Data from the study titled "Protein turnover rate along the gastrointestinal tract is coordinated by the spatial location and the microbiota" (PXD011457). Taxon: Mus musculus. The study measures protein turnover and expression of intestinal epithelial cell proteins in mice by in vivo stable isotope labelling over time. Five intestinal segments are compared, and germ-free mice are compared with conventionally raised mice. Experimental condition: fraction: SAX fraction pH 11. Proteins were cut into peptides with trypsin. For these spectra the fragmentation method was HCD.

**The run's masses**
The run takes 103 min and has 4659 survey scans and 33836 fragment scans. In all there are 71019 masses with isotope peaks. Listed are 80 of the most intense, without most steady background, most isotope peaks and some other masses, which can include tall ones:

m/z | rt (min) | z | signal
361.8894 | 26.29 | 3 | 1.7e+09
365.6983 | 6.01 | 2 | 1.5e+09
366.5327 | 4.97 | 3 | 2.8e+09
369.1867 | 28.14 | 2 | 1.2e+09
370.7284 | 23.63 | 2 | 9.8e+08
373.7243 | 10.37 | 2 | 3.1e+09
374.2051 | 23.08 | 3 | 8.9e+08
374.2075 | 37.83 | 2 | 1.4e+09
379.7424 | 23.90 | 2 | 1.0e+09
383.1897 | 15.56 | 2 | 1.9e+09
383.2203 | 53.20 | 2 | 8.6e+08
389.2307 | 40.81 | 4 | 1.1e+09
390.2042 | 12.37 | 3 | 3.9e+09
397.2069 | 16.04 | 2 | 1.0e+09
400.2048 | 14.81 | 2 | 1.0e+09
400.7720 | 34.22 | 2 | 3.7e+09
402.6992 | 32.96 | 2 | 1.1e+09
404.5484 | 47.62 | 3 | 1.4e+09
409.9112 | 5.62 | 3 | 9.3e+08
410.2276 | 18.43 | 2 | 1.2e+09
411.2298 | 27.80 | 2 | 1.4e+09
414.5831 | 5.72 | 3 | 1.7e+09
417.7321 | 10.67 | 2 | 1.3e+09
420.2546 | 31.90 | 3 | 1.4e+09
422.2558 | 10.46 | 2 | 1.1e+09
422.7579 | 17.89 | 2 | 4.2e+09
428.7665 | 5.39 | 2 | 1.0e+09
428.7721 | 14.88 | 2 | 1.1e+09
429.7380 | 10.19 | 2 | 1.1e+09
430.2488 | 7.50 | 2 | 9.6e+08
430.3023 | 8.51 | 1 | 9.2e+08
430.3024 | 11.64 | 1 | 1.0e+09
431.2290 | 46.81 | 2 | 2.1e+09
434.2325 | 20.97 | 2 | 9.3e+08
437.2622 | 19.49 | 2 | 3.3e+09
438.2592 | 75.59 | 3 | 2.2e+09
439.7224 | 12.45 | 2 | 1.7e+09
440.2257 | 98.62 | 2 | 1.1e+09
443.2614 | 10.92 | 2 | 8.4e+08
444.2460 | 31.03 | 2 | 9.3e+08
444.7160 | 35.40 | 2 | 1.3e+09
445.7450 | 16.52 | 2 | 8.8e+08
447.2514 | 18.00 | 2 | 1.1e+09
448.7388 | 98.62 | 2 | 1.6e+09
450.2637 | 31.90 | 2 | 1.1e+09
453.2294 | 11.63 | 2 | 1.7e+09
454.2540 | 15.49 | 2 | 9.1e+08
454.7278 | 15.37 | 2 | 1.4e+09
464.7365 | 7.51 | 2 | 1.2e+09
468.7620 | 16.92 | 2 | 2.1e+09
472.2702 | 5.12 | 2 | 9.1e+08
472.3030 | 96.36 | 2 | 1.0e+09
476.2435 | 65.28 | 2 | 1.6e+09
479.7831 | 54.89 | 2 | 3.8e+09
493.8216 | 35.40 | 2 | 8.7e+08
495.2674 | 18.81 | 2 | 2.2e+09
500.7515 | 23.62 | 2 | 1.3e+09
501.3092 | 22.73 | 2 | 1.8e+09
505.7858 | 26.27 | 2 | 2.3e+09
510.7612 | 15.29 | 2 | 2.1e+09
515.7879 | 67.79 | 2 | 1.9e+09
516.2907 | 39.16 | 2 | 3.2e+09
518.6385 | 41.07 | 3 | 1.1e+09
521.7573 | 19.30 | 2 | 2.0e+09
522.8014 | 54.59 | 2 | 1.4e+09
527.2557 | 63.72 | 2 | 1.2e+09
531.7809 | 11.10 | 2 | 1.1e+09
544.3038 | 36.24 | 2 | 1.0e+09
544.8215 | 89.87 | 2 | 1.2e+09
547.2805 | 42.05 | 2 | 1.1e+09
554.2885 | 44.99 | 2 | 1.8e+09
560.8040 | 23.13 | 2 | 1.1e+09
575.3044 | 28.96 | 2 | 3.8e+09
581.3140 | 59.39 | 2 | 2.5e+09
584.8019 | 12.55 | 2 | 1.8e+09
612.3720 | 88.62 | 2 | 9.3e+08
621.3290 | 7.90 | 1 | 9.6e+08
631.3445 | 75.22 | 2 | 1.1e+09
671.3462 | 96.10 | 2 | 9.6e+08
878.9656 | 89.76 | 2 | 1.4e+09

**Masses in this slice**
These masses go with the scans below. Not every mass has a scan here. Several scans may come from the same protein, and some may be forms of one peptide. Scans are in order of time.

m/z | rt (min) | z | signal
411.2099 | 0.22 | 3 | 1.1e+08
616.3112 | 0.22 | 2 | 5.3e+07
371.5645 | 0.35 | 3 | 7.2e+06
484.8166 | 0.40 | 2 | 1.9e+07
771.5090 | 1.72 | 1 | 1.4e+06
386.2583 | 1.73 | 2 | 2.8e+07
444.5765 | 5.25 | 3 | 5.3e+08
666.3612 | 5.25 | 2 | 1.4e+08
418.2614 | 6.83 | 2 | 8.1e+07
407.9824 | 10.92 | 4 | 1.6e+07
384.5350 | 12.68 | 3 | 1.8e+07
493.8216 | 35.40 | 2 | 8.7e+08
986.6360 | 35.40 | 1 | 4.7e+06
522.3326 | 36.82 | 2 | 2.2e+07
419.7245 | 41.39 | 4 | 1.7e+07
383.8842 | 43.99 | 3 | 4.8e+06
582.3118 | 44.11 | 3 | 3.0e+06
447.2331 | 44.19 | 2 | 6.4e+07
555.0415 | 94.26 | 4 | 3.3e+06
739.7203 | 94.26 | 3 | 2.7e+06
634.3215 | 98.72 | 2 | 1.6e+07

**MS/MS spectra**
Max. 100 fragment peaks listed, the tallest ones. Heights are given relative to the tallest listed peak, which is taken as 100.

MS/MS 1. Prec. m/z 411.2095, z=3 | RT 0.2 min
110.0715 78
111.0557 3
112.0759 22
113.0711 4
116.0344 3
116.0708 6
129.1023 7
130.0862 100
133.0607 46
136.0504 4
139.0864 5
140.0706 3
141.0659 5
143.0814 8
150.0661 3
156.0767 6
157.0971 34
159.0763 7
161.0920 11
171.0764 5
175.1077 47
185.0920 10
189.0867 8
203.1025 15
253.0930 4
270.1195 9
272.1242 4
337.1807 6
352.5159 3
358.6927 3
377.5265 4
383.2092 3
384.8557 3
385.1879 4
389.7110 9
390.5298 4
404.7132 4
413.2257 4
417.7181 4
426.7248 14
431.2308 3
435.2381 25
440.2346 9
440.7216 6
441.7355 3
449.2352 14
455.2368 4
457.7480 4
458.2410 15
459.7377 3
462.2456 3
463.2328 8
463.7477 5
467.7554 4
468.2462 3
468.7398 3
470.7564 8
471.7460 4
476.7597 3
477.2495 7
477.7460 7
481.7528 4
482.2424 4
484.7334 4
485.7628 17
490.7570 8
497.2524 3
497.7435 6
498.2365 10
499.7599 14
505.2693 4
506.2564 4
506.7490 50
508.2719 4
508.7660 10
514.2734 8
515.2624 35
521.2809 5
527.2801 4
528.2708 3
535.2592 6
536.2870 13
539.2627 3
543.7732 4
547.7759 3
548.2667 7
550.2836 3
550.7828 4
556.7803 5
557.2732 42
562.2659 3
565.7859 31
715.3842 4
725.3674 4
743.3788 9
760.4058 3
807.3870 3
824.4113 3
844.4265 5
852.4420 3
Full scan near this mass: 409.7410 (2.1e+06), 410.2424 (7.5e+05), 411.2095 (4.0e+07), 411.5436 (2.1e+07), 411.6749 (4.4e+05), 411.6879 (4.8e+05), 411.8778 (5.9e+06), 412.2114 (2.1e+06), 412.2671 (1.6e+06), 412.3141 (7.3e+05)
Sequences that fit:
1. TTSTTRRGTHN [0.99]
Source protein: Keratin, type II cytoskeletal 7 (Krt7, Q9DCV7) (or a close relative)
Fragment assignments:
  110.0715 imm. H
  116.0344 y1-NH3
  133.0607 y1
  141.0659 internal GT-H2O
  159.0763 internal GT
  161.0920 internal TS-CO
  171.0764 internal TS-H2O
  175.1077 a2
  185.0920 b2-H2O
  189.0867 internal TS
  203.1025 b2
  253.0930 y2-NH3
  270.1195 y2
  272.1242 b3-H2O
  377.5265 y10^3
  431.2308 b8^2
  463.2328 y8-NH3^2
  471.7460 y8^2
  481.7528 b9^2
  506.2564 y9-H2O^2
  506.7490 y9-NH3^2
  515.2624 y9^2
  550.2836 b10^2
  550.7828 b10^2 13C
  556.7803 y10-H2O^2
  557.2732 y10-NH3^2
  565.7859 y10^2
  824.4113 y7-NH3
  844.4265 b8-NH3

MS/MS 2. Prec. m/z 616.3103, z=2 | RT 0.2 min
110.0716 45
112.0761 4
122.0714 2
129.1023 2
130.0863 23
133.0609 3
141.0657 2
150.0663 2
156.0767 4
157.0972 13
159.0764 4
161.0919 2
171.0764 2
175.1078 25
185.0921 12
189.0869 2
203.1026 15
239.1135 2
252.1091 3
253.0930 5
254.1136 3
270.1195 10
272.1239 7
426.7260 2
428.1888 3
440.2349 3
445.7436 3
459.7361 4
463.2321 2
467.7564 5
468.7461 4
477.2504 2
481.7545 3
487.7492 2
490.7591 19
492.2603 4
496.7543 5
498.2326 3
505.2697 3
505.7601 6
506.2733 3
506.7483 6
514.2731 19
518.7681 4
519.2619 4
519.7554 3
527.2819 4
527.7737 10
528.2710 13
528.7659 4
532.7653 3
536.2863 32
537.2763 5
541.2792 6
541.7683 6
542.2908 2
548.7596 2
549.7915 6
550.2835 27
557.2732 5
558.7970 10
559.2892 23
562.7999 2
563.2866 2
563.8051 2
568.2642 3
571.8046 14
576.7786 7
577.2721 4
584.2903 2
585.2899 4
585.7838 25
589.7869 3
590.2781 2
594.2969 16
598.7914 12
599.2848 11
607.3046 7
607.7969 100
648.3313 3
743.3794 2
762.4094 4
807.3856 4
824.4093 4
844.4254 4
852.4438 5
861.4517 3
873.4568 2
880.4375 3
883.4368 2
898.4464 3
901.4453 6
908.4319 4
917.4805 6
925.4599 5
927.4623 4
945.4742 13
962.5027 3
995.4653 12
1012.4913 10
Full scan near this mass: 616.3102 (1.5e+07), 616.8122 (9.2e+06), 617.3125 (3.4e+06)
The same neutral mass as scan 1, at another charge and at about the same time. The peaks in common include that scan's b2, b9^2, b10^2, y1 and y2.
Sequences that fit:
1. TTSTTRRGTHN [0.99]
Source protein: Keratin, type II cytoskeletal 7 (Krt7, Q9DCV7) (or a close relative)
Fragment assignments:
  110.0716 imm. H
  133.0609 y1
  141.0657 internal GT-H2O
  159.0764 internal GT
  161.0919 internal TS-CO
  171.0764 internal TS-H2O
  175.1078 a2
  185.0921 b2-H2O
  189.0869 internal TS
  203.1026 b2
  239.1135 internal TH
  252.1091 y2-H2O
  253.0930 y2-NH3
  270.1195 y2
  272.1239 b3-H2O
  428.1888 y4
  463.2321 y8-NH3^2
  481.7545 b9^2
  506.7483 y9-NH3^2
  541.2792 b10-H2O^2
  541.7683 b10-NH3^2
  550.2835 b10^2
  557.2732 y10-NH3^2
  584.2903 y5
  607.3046 precursor-H2O^2
  607.7969 precursor-NH3^2
  648.3313 b6
  824.4093 y7-NH3
  844.4254 b8-NH3
  861.4517 b8
  925.4599 y8-NH3
  945.4742 b9-NH3
  962.5027 b9
  1012.4913 y9-NH3

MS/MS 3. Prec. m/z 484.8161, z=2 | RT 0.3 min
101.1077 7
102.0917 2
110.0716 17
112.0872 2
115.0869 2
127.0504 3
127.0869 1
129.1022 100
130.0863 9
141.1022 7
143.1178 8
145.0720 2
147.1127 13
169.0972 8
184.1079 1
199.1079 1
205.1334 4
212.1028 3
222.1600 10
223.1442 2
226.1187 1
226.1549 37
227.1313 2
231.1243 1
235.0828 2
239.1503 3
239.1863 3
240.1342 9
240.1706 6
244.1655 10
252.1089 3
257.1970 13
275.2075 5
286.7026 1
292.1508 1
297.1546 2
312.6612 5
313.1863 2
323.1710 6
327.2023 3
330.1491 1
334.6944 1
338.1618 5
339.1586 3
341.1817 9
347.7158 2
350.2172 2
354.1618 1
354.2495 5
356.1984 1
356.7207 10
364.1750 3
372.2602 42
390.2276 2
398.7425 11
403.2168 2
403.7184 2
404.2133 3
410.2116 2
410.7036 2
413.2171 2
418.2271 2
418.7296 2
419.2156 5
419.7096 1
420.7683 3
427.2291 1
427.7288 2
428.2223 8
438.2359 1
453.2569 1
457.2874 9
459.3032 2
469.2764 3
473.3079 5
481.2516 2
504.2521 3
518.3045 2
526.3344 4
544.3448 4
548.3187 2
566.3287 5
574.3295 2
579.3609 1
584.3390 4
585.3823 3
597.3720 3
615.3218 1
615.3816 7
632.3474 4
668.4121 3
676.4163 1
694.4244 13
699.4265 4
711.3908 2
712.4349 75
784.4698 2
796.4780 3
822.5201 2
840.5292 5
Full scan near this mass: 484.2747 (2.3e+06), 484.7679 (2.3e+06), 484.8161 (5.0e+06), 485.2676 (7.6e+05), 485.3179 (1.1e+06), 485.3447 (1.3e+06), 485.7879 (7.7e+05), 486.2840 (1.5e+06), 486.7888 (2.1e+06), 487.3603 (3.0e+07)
Sequences that fit:
1. KKPAATPKK [0.99]
Source protein: Histone H1.0 (H1-0, P10922)
Fragment assignments:
  101.1077 a1
  129.1022 y1-H2O
  130.0863 y1-NH3
  147.1127 y1
  239.1863 b2-H2O
  240.1342 internal PAA
  240.1706 b2-NH3
  257.1970 b2
  275.2075 y2
  327.2023 internal TPK
  341.1817 internal PAAT
  347.7158 b7^2
  354.2495 b3
  356.7207 y7^2
  372.2602 y3
  420.7683 y8^2
  438.2359 internal PAATP
  473.3079 y4
  526.3344 y5-H2O
  544.3448 y5
  566.3287 internal PAATPK
  579.3609 b6-H2O
  597.3720 b6
  615.3816 y6
  676.4163 b7-H2O
  694.4244 b7
  712.4349 y7
  822.5201 b8
  840.5292 y8

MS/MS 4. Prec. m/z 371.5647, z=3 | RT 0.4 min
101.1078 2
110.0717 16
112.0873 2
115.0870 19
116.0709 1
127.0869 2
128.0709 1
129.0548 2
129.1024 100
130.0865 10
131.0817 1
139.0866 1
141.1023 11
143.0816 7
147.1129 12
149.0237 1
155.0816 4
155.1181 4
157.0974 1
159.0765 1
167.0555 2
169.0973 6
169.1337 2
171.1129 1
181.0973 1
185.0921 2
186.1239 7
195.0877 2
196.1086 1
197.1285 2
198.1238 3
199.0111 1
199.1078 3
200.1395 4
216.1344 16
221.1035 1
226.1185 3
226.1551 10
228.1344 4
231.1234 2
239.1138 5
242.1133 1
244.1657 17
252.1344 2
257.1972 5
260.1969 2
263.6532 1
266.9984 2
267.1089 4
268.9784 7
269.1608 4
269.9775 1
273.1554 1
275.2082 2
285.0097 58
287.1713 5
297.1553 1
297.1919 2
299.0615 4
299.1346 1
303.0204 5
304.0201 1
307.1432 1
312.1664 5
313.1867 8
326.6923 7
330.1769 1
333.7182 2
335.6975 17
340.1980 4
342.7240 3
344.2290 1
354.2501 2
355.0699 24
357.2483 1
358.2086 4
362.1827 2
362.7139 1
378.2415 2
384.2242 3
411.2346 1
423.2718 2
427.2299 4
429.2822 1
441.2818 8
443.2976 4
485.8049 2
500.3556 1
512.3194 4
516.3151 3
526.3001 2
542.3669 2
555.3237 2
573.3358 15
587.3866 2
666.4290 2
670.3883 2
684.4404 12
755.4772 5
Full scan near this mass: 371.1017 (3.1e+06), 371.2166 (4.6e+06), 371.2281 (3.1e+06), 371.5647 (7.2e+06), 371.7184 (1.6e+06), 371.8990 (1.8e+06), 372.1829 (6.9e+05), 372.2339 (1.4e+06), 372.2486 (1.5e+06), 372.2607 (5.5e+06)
Sequences that fit:
1. AASKAPSKKPK [0.99]
Source protein: Histone H1.0 (H1-0, P10922)
Fragment assignments:
  101.1078 imm. K
  115.0870 a2
  129.1024 y1-H2O
  130.0865 y1-NH3
  143.0816 b2
  147.1129 y1
  226.1551 y2-H2O
  244.1657 y2
  263.6532 b6^2
  333.7182 y6-H2O^2
  340.1980 b4-H2O
  342.7240 y6^2
  354.2501 y3-H2O
  358.2086 b4
  378.2415 y7^2
  411.2346 b5-H2O
  485.8049 y9^2
  500.3556 y4
  512.3194 y10-H2O^2
  526.3001 b6
  587.3866 y5
  666.4290 y6-H2O
  684.4404 y6
  755.4772 y7

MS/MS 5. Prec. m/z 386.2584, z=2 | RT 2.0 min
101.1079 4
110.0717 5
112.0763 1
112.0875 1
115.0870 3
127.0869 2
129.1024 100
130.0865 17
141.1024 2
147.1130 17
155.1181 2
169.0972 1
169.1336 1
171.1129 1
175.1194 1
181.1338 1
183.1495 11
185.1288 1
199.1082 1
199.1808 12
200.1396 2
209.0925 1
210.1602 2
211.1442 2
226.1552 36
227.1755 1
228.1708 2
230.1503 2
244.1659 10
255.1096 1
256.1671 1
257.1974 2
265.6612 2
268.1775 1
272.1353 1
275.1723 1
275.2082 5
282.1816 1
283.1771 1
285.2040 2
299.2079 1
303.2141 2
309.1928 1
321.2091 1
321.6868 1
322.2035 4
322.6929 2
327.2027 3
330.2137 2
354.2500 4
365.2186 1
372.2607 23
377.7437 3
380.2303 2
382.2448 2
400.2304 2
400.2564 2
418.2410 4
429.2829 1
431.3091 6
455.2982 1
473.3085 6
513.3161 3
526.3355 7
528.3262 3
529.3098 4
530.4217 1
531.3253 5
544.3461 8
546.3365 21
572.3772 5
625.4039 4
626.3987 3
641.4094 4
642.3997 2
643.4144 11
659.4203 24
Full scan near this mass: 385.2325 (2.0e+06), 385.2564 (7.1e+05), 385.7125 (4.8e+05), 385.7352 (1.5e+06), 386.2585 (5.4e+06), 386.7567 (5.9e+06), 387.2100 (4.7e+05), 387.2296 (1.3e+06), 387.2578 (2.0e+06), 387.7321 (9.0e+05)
Sequences that fit:
1. KVATPKK [0.99]
Source protein: Histone H1.0 (H1-0, P10922)
Fragment assignments:
  101.1079 a1
  129.1024 y1-H2O
  130.0865 y1-NH3
  147.1130 y1
  210.1602 b2-H2O
  211.1442 b2-NH3
  228.1708 b2
  257.1974 y2-H2O
  275.2082 y2
  282.1816 b3-NH3
  299.2079 b3
  309.1928 internal TPK-H2O
  327.2027 internal TPK
  354.2500 y3-H2O
  372.2607 y3
  377.7437 precursor-NH3^2
  382.2448 b4-H2O
  400.2564 b4
  455.2982 y4-H2O
  473.3085 y4
  526.3355 y5-H2O
  544.3461 y5
  625.4039 b6
  643.4144 y6

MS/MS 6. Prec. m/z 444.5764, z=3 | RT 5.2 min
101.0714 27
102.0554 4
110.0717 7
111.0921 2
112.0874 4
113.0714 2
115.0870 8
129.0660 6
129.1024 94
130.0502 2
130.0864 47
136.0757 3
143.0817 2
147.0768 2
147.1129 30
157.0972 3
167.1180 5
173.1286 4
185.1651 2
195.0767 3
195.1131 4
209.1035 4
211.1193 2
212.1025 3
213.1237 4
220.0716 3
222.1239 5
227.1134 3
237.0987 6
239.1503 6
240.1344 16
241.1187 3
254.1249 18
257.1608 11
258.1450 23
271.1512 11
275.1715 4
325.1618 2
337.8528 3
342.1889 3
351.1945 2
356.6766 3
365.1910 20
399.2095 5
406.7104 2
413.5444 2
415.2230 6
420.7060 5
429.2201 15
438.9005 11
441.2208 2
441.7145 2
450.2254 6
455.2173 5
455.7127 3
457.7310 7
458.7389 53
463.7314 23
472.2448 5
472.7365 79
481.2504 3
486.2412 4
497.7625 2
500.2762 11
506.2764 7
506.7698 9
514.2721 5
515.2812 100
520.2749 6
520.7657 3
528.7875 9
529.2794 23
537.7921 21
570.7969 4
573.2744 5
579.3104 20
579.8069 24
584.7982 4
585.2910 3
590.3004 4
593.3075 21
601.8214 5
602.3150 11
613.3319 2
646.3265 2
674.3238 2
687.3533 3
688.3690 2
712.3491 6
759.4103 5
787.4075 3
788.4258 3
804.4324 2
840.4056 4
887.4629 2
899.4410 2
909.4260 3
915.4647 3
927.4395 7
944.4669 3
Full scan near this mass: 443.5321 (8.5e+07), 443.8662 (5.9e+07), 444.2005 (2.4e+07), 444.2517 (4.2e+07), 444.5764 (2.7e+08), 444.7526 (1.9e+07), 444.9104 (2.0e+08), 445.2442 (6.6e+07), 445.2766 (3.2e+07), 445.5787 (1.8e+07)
Sequences that fit:
1. NRAGSSRQSIQK [0.99]
Source protein: Histone H1.0 (H1-0, P10922)
Fragment assignments:
  101.0714 imm. Q
  112.0874 imm. R-NH3
  129.0660 internal AG
  129.1024 y1-H2O
  130.0864 y1-NH3
  147.1129 y1
  254.1249 b2-NH3
  257.1608 y2-H2O
  258.1450 y2-NH3
  271.1512 b2
  275.1715 y2
  325.1618 b3-NH3
  342.1889 b3
  356.6766 b7-NH3^2
  365.1910 b7^2
  399.2095 b4
  420.7060 b8-NH3^2
  429.2201 b8^2
  438.9005 precursor-NH3^3
  463.7314 b9-H2O^2
  472.7365 b9^2
  486.2412 b5
  520.2749 b10-H2O^2
  520.7657 b10-NH3^2
  529.2794 b10^2
  573.2744 b6
  584.7982 b11-NH3^2
  593.3075 b11^2
  712.3491 b7-NH3
  840.4056 b8-NH3
  927.4395 b9-NH3
  944.4669 b9

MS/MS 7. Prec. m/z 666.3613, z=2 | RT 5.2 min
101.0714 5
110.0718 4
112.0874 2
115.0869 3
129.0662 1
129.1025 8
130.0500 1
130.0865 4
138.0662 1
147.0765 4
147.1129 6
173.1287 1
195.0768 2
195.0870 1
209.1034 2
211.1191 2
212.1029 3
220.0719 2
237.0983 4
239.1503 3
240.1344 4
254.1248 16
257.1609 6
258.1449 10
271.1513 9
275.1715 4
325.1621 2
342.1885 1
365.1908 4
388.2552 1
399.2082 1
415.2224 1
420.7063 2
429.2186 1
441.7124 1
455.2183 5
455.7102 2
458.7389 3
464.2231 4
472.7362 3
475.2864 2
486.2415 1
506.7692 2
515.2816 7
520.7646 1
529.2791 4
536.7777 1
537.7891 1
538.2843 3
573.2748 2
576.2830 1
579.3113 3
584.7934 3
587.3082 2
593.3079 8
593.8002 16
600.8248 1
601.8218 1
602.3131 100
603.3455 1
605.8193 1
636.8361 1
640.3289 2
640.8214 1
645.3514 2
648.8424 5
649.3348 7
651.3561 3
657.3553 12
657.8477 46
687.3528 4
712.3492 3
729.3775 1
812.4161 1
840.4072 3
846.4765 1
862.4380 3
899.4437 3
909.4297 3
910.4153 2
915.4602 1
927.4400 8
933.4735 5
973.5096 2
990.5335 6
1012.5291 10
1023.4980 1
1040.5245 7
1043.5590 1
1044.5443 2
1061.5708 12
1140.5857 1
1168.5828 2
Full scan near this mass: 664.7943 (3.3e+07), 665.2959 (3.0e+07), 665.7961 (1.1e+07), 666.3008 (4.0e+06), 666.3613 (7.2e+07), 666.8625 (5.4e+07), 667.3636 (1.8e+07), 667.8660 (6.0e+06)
Same neutral mass as scan 6, in a different charge state and at about the same time. Shared peaks include that scan's b6, b7^2, b8^2, b9^2, b10^2, b11^2, y1 and y2.
Sequences that fit:
1. NRAGSSRQSIQK [0.99]
Source protein: Histone H1.0 (H1-0, P10922)
Fragment assignments:
  101.0714 imm. Q
  112.0874 imm. R-NH3
  129.0662 internal AG
  129.1025 y1-H2O
  130.0865 y1-NH3
  147.1129 y1
  254.1248 b2-NH3
  257.1609 y2-H2O
  258.1449 y2-NH3
  271.1513 b2
  275.1715 y2
  325.1621 b3-NH3
  342.1885 b3
  365.1908 b7^2
  388.2552 y3
  399.2082 b4
  420.7063 b8-NH3^2
  429.2186 b8^2
  464.2231 b9-NH3^2
  472.7362 b9^2
  475.2864 y4
  486.2415 b5
  520.7646 b10-NH3^2
  529.2791 b10^2
  573.2748 b6
  584.7934 b11-NH3^2
  593.3079 b11^2
  600.8248 y11-NH3^2
  603.3455 y5
  657.3553 precursor-H2O^2
  657.8477 precursor-NH3^2
  712.3492 b7-NH3
  729.3775 b7
  840.4072 b8-NH3
  846.4765 y7
  927.4400 b9-NH3
  973.5096 y9-NH3
  990.5335 y9
  1040.5245 b10-NH3
  1043.5590 y10-H2O
  1044.5443 y10-NH3
  1061.5708 y10
  1168.5828 b11-NH3

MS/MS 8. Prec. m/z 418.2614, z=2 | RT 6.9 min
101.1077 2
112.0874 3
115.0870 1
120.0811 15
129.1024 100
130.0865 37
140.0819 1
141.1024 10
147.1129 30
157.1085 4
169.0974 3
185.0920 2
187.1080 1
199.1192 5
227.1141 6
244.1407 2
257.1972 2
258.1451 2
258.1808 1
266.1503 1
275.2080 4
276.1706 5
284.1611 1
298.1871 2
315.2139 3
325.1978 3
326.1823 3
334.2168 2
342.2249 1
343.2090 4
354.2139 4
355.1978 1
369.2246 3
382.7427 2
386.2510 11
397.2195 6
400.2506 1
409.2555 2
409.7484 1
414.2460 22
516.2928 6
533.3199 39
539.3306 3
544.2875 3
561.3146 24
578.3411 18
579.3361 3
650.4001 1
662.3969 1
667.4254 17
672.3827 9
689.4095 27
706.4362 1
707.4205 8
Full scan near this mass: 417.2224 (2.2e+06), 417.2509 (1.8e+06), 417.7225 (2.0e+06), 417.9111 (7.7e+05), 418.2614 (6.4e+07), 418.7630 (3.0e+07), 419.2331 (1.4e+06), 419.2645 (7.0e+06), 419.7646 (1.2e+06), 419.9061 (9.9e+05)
Sequences that fit:
1. RSVAFKK [0.99]
Source protein: Histone H1.0 (H1-0, P10922)
Fragment assignments:
  101.1077 imm. K
  112.0874 imm. R-NH3
  120.0811 imm. F
  129.1024 y1-H2O
  130.0865 y1-NH3
  147.1129 y1
  169.0974 internal SV-H2O
  187.1080 internal SV
  227.1141 b2-NH3
  244.1407 b2
  257.1972 y2-H2O
  258.1451 internal SVA
  258.1808 y2-NH3
  275.2080 y2
  276.1706 internal FK
  315.2139 a3
  325.1978 b3-H2O
  326.1823 b3-NH3
  343.2090 b3
  386.2510 a4
  397.2195 b4-NH3
  409.2555 precursor-H2O^2
  409.7484 precursor-NH3^2
  414.2460 b4
  533.3199 a5
  544.2875 b5-NH3
  561.3146 b5
  672.3827 b6-NH3
  689.4095 b6

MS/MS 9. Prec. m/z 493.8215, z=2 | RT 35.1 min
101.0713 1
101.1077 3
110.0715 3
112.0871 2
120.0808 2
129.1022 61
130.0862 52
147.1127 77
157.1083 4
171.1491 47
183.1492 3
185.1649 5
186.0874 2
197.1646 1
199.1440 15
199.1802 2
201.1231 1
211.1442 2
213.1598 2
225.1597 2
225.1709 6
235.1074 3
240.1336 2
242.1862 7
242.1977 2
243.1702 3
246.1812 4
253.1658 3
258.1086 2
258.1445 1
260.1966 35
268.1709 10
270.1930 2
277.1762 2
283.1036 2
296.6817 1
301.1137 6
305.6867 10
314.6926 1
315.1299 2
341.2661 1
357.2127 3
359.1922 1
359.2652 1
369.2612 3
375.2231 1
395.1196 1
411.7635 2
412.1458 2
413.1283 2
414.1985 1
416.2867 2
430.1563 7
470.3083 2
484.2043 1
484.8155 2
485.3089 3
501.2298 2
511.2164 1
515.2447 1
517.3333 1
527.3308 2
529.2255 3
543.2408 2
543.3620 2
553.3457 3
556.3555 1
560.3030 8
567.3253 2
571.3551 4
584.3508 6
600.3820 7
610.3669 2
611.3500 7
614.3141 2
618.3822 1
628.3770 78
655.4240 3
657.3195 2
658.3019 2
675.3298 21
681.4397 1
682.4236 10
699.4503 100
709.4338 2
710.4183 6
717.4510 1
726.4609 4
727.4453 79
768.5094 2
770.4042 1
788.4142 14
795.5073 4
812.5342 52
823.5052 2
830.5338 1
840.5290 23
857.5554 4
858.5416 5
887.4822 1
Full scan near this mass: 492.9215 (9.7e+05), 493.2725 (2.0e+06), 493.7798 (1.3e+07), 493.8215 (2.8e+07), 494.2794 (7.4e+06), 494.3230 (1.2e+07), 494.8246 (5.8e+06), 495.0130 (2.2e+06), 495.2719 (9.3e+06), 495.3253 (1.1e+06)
Sequences that fit:
1. RLVTTGVLK [0.99]
Source protein: Histone H1.0 (H1-0, P10922)
Fragment assignments:
  101.1077 imm. K
  112.0871 imm. R-NH3
  129.1022 y1-H2O
  130.0862 y1-NH3
  147.1127 y1
  185.1649 internal LV-CO
  201.1231 internal VT
  213.1598 internal LV
  240.1336 internal TGV-H2O
  242.1862 y2-H2O
  242.1977 a2
  243.1702 y2-NH3
  253.1658 b2-NH3
  258.1445 internal TGV
  260.1966 y2
  270.1930 b2
  277.1762 b5-H2O^2
  305.6867 b6-H2O^2
  314.6926 b6^2
  341.2661 a3
  359.1922 internal VTTG
  359.2652 y3
  369.2612 b3
  411.7635 b8-H2O^2
  416.2867 y4
  470.3083 b4
  484.8155 precursor-H2O^2
  485.3089 precursor-NH3^2
  517.3333 y5
  543.3620 a5
  553.3457 b5-H2O
  571.3551 b5
  600.3820 a6
  610.3669 b6-H2O
  611.3500 b6-NH3
  618.3822 y6
  628.3770 b6
  699.4503 a7
  709.4338 b7-H2O
  710.4183 b7-NH3
  717.4510 y7
  727.4453 b7
  812.5342 a8
  823.5052 b8-NH3
  830.5338 y8
  840.5290 b8

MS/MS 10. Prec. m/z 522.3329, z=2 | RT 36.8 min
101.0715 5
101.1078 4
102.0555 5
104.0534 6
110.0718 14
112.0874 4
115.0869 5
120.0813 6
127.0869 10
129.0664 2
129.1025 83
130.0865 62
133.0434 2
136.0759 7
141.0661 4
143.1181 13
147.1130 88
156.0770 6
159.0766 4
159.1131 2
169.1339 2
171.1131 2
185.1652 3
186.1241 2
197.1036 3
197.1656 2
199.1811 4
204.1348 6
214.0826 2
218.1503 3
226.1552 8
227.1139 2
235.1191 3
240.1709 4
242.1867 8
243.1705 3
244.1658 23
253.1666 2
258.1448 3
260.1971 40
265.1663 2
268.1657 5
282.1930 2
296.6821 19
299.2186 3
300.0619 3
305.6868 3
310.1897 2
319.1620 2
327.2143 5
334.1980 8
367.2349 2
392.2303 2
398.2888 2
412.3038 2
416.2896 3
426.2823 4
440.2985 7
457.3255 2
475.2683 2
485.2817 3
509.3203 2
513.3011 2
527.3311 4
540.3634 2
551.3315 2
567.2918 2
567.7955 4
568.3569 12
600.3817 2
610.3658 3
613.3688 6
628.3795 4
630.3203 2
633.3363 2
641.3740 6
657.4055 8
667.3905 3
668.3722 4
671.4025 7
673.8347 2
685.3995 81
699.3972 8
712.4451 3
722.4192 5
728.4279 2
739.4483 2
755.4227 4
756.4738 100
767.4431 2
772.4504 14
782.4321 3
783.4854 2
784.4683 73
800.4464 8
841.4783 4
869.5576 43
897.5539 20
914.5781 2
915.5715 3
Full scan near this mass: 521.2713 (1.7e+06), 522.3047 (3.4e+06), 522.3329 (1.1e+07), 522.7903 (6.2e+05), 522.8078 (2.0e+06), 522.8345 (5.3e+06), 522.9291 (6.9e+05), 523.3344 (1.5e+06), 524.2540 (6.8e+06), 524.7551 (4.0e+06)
Against scan 9, the neutral mass is about 57.02 Da heavier. Recurring here: scan 9's y1, y2 and y4. Moved by the same mass: scan 9's b2 to 327.2143, b3 to 426.2823, b4 to 527.3311, b5 to 628.3795, b6 to 685.3995.
Sequences that fit:
1. [Carbamidomethyl]-RLVTTGVLK [0.65]
Source protein: Histone H1.0 (H1-0, P10922), if the peptide is right
Fragment assignments:
  101.1078 imm. K
  112.0874 imm. R-NH3
  129.1025 y1-H2O
  130.0865 y1-NH3
  141.0661 internal TG-H2O
  147.1130 y1
  159.0766 internal TG
  242.1867 y2-H2O
  243.1705 y2-NH3
  258.1448 internal TGV
  260.1971 y2
  299.2186 a2
  305.6868 b5-H2O^2
  310.1897 b2-NH3
  327.2143 b2
  334.1980 b6-H2O^2
  398.2888 a3
  416.2896 y4
  426.2823 b3
  509.3203 b4-H2O
  527.3311 b4
  600.3817 a5
  610.3658 b5-H2O
  628.3795 b5
  657.4055 a6
  667.3905 b6-H2O
  668.3722 b6-NH3
  685.3995 b6
  756.4738 a7
  767.4431 b7-NH3
  784.4683 b7
  869.5576 a8
  897.5539 b8

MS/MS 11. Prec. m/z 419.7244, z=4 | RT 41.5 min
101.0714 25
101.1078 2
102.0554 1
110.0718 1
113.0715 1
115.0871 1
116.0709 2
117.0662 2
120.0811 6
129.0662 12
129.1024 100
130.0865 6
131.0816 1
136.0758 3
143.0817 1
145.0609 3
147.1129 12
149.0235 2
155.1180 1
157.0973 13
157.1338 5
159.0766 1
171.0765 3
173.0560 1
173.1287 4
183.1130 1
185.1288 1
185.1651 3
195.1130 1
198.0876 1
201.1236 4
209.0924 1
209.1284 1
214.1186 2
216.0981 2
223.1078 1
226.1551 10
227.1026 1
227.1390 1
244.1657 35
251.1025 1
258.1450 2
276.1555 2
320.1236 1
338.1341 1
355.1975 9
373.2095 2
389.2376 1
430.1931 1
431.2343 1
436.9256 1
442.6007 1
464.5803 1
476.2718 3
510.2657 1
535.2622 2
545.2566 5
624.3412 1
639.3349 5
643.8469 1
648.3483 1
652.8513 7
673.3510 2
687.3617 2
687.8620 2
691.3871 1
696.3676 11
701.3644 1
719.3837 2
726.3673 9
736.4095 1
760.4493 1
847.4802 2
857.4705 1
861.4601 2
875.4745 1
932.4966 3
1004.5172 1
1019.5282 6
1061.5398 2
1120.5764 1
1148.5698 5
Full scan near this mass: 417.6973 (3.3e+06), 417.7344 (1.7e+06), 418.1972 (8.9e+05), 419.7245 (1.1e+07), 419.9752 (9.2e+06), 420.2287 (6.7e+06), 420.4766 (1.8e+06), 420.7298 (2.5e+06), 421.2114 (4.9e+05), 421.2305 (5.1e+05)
Sequences that fit:
1. GVGASGSFRLAKGDEPK [0.99]
Source protein: Histone H1.0 (H1-0, P10922)
Fragment assignments:
  101.0714 internal GA-CO
  101.1078 imm. K
  102.0554 imm. E
  117.0662 internal SG-CO
  120.0811 imm. F
  129.0662 internal GA
  129.1024 a2
  130.0865 y1-NH3
  131.0816 internal AS-CO
  145.0609 internal SG
  147.1129 y1
  157.0973 b2
  157.1338 internal LA-CO
  159.0766 internal AS
  173.0560 internal GD
  185.1288 internal LA
  198.0876 internal GAS-H2O
  209.0924 internal EP-H2O
  214.1186 b3
  216.0981 internal GAS
  226.1551 y2-H2O
  227.1026 internal EP
  227.1390 y2-NH3
  244.1657 y2
  355.1975 y3-H2O
  373.2095 y3
  430.1931 internal KGDE
  464.5803 y13^3
  545.2566 y5
  624.3412 y11^2
  643.8469 y12-H2O^2
  652.8513 y12^2
  673.3510 y6
  687.3617 y13-H2O^2
  687.8620 y13-H2O^2 13C
  696.3676 y13^2
  857.4705 y8
  932.4966 b10

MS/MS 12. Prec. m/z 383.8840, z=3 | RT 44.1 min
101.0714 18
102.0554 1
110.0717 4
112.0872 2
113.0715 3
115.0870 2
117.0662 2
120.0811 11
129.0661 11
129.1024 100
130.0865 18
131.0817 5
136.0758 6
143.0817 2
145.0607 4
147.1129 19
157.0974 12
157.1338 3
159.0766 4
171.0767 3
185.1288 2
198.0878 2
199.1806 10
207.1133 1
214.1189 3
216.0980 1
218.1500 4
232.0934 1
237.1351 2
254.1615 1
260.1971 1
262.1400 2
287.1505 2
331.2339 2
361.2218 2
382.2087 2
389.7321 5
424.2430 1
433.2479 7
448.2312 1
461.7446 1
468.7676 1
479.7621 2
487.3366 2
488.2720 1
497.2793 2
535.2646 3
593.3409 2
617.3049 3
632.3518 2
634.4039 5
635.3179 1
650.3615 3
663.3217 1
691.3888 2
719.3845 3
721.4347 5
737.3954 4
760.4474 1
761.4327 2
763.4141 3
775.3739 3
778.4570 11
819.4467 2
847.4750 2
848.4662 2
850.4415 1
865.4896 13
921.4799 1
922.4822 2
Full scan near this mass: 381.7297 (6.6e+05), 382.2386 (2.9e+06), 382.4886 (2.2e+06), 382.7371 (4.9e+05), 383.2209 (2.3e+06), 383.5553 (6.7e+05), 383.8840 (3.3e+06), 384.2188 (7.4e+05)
Relative to scan 11, this peptide measures about 526.24 Da lighter. Shared peaks include that scan's b2, b3 and y1. Shifted by that mass, divided by the ion's charge: scan 11's y8 to 331.2339 (y3 here), y11^2 to 361.2218 (y6^2 here), y12^2 to 389.7321 (y7^2 here), y13^2 to 433.2479 (y8^2 here).
Sequences that fit:
1. GVGASGSFRLAK [0.99]
Source protein: Histone H1.0 (H1-0, P10922)
Fragment assignments:
  101.0714 internal GA-CO
  112.0872 imm. R-NH3
  117.0662 internal SG-CO
  120.0811 imm. F
  129.0661 internal GA
  129.1024 a2
  130.0865 y1-NH3
  131.0817 internal AS-CO
  145.0607 internal SG
  147.1129 y1
  157.0974 b2
  157.1338 internal LA-CO
  159.0766 internal AS
  185.1288 internal LA
  198.0878 internal GAS-H2O
  214.1189 b3
  216.0980 internal GAS
  218.1500 y2
  232.0934 internal SGS
  331.2339 y3
  361.2218 y6^2
  389.7321 y7^2
  424.2430 y8-H2O^2
  433.2479 y8^2
  448.2312 internal GSFR
  468.7676 y9^2
  487.3366 y4
  488.2720 y10-H2O^2
  497.2793 y10^2
  634.4039 y5
  721.4347 y6
  760.4474 y7-H2O
  761.4327 y7-NH3
  778.4570 y7
  847.4750 y8-H2O
  848.4662 y8-NH3
  865.4896 y8

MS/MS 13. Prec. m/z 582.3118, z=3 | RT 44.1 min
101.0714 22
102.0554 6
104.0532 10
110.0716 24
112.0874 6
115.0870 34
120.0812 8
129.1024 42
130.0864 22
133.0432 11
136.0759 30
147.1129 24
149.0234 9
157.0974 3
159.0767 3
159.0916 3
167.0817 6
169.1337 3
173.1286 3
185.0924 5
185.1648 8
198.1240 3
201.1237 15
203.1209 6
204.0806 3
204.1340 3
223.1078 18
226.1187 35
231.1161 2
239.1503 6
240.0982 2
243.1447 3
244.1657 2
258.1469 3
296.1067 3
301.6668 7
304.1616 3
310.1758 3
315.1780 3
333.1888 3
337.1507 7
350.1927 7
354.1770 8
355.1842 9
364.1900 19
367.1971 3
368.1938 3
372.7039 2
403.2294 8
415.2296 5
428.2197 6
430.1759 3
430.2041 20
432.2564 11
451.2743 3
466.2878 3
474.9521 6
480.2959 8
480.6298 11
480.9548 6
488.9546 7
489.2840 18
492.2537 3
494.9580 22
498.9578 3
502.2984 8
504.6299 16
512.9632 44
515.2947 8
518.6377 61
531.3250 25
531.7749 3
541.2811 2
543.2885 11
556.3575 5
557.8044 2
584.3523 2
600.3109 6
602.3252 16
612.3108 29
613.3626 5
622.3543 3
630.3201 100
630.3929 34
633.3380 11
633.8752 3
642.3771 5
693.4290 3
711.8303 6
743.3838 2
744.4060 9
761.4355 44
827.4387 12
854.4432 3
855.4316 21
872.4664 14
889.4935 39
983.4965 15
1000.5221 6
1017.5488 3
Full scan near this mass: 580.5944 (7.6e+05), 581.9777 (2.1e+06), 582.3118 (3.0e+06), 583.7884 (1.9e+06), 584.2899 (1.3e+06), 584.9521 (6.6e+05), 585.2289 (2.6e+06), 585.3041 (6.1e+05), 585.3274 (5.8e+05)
Sequences that fit:
1. GTRDLSPQQMVVREK at M+1 [0.99]
Source protein: Histidine--tRNA ligase, mitochondrial (Hars2, Q99KK9)
Fragment assignments:
  101.0714 imm. Q
  102.0554 imm. E
  104.0532 imm. M
  112.0874 imm. R-NH3
  129.1024 y1-H2O
  130.0864 y1-NH3
  147.1129 y1
  157.0974 internal SP-CO
  159.0767 b2
  167.0817 internal SP-H2O
  173.1286 internal LS-CO
  185.0924 internal SP
  198.1240 internal PQ-CO
  201.1237 internal LS
  203.1209 internal MV-CO
  226.1187 internal PQ
  231.1161 internal MV
  258.1469 y2-H2O
  315.1780 b3
  354.1770 internal PQQ
  355.1842 b7-H2O^2
  364.1900 b7^2
  372.7039 y6-NH3^2
  415.2296 y3-NH3
  428.2197 b8^2
  430.2041 b4
  432.2564 y3
  492.2537 b9^2
  515.2947 a5
  531.3250 y4
  543.2885 b5
  557.8044 y9^2
  602.3252 a6
  612.3108 b6-H2O
  613.3626 y5-NH3
  630.3201 b6
  630.3929 y5
  744.4060 y6-NH3
  761.4355 y6
  827.4387 a8
  855.4316 b8
  872.4664 y7-NH3
  889.4935 y7
  983.4965 b9
  1000.5221 y8-NH3
  1017.5488 y8

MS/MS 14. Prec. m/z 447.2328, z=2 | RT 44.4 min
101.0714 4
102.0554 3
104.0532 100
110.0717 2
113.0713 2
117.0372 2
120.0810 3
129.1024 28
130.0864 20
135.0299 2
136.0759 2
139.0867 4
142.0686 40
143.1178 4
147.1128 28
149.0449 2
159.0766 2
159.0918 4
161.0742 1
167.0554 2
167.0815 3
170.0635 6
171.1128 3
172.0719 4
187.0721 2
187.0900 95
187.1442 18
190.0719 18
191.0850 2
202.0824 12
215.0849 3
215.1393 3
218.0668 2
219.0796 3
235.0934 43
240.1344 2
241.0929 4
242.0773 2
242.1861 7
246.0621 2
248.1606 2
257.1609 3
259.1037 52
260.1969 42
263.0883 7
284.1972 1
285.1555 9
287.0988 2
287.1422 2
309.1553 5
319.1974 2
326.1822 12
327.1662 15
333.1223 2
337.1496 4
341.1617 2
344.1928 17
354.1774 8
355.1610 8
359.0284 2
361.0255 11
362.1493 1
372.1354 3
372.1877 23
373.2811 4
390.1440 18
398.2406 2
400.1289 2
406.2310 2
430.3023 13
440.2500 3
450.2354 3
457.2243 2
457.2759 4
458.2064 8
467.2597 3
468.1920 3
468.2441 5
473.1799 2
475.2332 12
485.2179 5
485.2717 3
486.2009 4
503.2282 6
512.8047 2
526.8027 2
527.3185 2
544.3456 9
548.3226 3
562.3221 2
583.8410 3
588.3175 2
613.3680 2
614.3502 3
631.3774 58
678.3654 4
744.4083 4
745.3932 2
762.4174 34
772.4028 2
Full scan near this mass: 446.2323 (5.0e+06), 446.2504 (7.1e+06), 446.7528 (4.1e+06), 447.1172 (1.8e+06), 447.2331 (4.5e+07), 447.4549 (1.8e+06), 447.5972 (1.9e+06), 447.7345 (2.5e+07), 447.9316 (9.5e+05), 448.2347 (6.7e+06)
Sequences that fit:
1. MMSNGILK [0.99]
Source protein: Adenosylhomocysteinase (Ahcy, P50247)
Fragment assignments:
  104.0532 imm. M
  129.1024 y1-H2O
  130.0864 y1-NH3
  147.1128 y1
  235.0934 a2
  241.0929 internal SNG-H2O
  242.1861 y2-H2O
  259.1037 internal SNG
  260.1969 y2
  263.0883 b2
  284.1972 internal GIL
  285.1555 internal NGI
  333.1223 internal MSN
  372.1877 internal SNGI
  373.2811 y3
  390.1440 internal MSNG
  398.2406 internal NGIL
  430.3023 y4
  527.3185 y5-NH3
  544.3456 y5
  613.3680 y6-H2O
  614.3502 y6-NH3
  631.3774 y6
  744.4083 y7-H2O
  745.3932 y7-NH3
  762.4174 y7

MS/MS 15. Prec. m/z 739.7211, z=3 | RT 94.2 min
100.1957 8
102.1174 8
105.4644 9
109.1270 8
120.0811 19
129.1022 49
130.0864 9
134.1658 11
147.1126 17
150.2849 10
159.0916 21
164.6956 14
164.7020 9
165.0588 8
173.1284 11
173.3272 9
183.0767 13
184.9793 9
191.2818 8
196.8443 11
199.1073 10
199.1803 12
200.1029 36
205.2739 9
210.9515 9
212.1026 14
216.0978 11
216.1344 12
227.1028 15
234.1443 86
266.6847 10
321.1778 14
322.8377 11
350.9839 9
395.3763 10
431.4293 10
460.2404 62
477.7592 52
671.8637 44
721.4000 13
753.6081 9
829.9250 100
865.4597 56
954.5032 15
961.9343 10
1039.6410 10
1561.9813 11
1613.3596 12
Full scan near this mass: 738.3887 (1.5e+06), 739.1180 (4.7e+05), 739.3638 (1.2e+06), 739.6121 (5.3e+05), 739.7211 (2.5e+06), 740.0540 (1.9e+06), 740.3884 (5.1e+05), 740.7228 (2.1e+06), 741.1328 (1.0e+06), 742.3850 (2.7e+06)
Sequences that fit:
1. VNDRRVVDGIFAVC[Carbamidomethyl]GVPESK [0.90]
Source protein: Histidine--tRNA ligase, mitochondrial (Hars2, Q99KK9)
Fragment assignments:
  120.0811 imm. F
  129.1022 y1-H2O
  130.0864 y1-NH3
  147.1126 y1
  199.1073 internal PE-CO
  216.1344 y2-H2O
  227.1028 internal PE
  234.1443 y2
  321.1778 b5^2
  460.2404 y4
  477.7592 b8^2
  671.8637 b12^2
  721.4000 b13^2
  829.9250 b15^2
  954.5032 b8

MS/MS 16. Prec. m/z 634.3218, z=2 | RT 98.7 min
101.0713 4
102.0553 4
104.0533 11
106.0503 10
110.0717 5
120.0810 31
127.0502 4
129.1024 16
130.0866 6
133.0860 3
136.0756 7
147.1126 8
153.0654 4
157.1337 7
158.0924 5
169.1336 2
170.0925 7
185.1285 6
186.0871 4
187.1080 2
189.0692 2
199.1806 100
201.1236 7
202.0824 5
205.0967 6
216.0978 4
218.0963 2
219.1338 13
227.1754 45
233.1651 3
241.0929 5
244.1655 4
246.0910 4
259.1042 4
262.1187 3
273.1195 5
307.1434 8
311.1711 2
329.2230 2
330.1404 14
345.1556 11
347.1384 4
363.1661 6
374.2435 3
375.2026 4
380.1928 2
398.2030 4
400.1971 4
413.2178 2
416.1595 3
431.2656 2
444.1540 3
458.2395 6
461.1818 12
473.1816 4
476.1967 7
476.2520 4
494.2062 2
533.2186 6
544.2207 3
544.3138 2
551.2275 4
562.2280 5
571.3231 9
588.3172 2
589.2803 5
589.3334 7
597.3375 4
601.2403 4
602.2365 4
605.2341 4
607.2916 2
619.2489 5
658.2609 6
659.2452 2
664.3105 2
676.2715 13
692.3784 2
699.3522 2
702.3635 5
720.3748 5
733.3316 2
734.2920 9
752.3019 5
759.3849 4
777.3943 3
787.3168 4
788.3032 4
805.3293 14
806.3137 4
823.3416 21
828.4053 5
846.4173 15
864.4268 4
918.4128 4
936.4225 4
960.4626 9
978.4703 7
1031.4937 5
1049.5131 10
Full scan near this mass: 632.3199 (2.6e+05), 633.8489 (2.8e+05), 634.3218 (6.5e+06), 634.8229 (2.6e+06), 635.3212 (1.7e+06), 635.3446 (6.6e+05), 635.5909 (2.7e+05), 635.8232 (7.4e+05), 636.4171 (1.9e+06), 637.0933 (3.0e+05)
Sequences that fit:
1. LIFGGTMGSNALS [0.99]
Source protein: Keratin, type II cytoskeletal 7 (Krt7, Q9DCV7) (or a close relative)
Fragment assignments:
  104.0533 imm. M
  106.0503 y1
  120.0810 imm. F
  157.1337 internal AL-CO
  158.0924 internal NA-CO
  185.1285 internal AL
  186.0871 internal NA
  189.0692 internal MG
  199.1806 a2
  201.1236 y2-H2O
  202.0824 internal SN
  205.0967 internal FG
  216.0978 internal GGT
  219.1338 y2
  227.1754 b2
  241.0929 internal GSN-H2O
  259.1042 internal GSN
  262.1187 internal FGG
  273.1195 internal SNA
  330.1404 internal GSNA
  347.1384 internal GGTM
  363.1661 internal FGGT
  374.2435 b3
  375.2026 internal IFGG
  431.2656 b4
  571.3231 b6-H2O
  589.3334 b6
  692.3784 a7
  702.3635 b7-H2O
  720.3748 b7
  759.3849 b8-H2O
  777.3943 b8
  846.4173 b9-H2O
  864.4268 b9
  960.4626 b10-H2O
  978.4703 b10
  1031.4937 b11-H2O
  1049.5131 b11

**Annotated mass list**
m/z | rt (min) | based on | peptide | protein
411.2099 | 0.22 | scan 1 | TTSTTRRGTHN | Krt7 (or a close relative)
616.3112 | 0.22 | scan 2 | TTSTTRRGTHN | Krt7 (or a close relative)
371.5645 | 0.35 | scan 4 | AASKAPSKKPK | H1-0
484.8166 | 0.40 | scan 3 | KKPAATPKK | H1-0
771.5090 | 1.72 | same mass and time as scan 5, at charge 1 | KVATPKK | H1-0
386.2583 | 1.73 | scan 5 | KVATPKK | H1-0
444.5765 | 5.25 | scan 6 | NRAGSSRQSIQK | H1-0
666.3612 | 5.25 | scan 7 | NRAGSSRQSIQK | H1-0
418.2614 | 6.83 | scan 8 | RSVAFKK | H1-0
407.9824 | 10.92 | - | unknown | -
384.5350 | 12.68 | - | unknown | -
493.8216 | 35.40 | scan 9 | RLVTTGVLK | H1-0
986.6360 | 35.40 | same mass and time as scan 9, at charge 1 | RLVTTGVLK | H1-0
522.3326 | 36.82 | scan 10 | [Carbamidomethyl]-RLVTTGVLK (uncertain) | H1-0, if the peptide is right
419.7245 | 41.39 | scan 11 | GVGASGSFRLAKGDEPK | H1-0
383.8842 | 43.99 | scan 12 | GVGASGSFRLAK | H1-0
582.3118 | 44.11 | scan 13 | GTRDLSPQQMVVREK at M+1 | Hars2
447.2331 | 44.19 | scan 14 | MMSNGILK | Ahcy
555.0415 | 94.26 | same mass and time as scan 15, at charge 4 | VNDRRVVDGIFAVC[Carbamidomethyl]GVPESK | Hars2
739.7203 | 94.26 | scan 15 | VNDRRVVDGIFAVC[Carbamidomethyl]GVPESK | Hars2
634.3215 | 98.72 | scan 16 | LIFGGTMGSNALS | Krt7 (or a close relative)

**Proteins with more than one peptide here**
- Scans 1, 2 and 16: 2 peptides of Keratin, type II cytoskeletal 7 (Krt7, Q9DCV7). These scans cover residues 420-432 and 447-457 of its 457 residues.
- Scans 3, 4, 5, 6, 7, 8, 9, 11 and 12: 8 peptides of Histone H1.0 (H1-0, P10922). These scans cover residues 41-52, 74-82, 86-109, 116-122, 129-139 and 148-156 of its 194 residues. Scan 10 may belong here too.
- Scans 13 and 15: 2 peptides of Histidine--tRNA ligase, mitochondrial (Hars2, Q99KK9). These scans cover residues 61-75 and 211-230 of its 505 residues.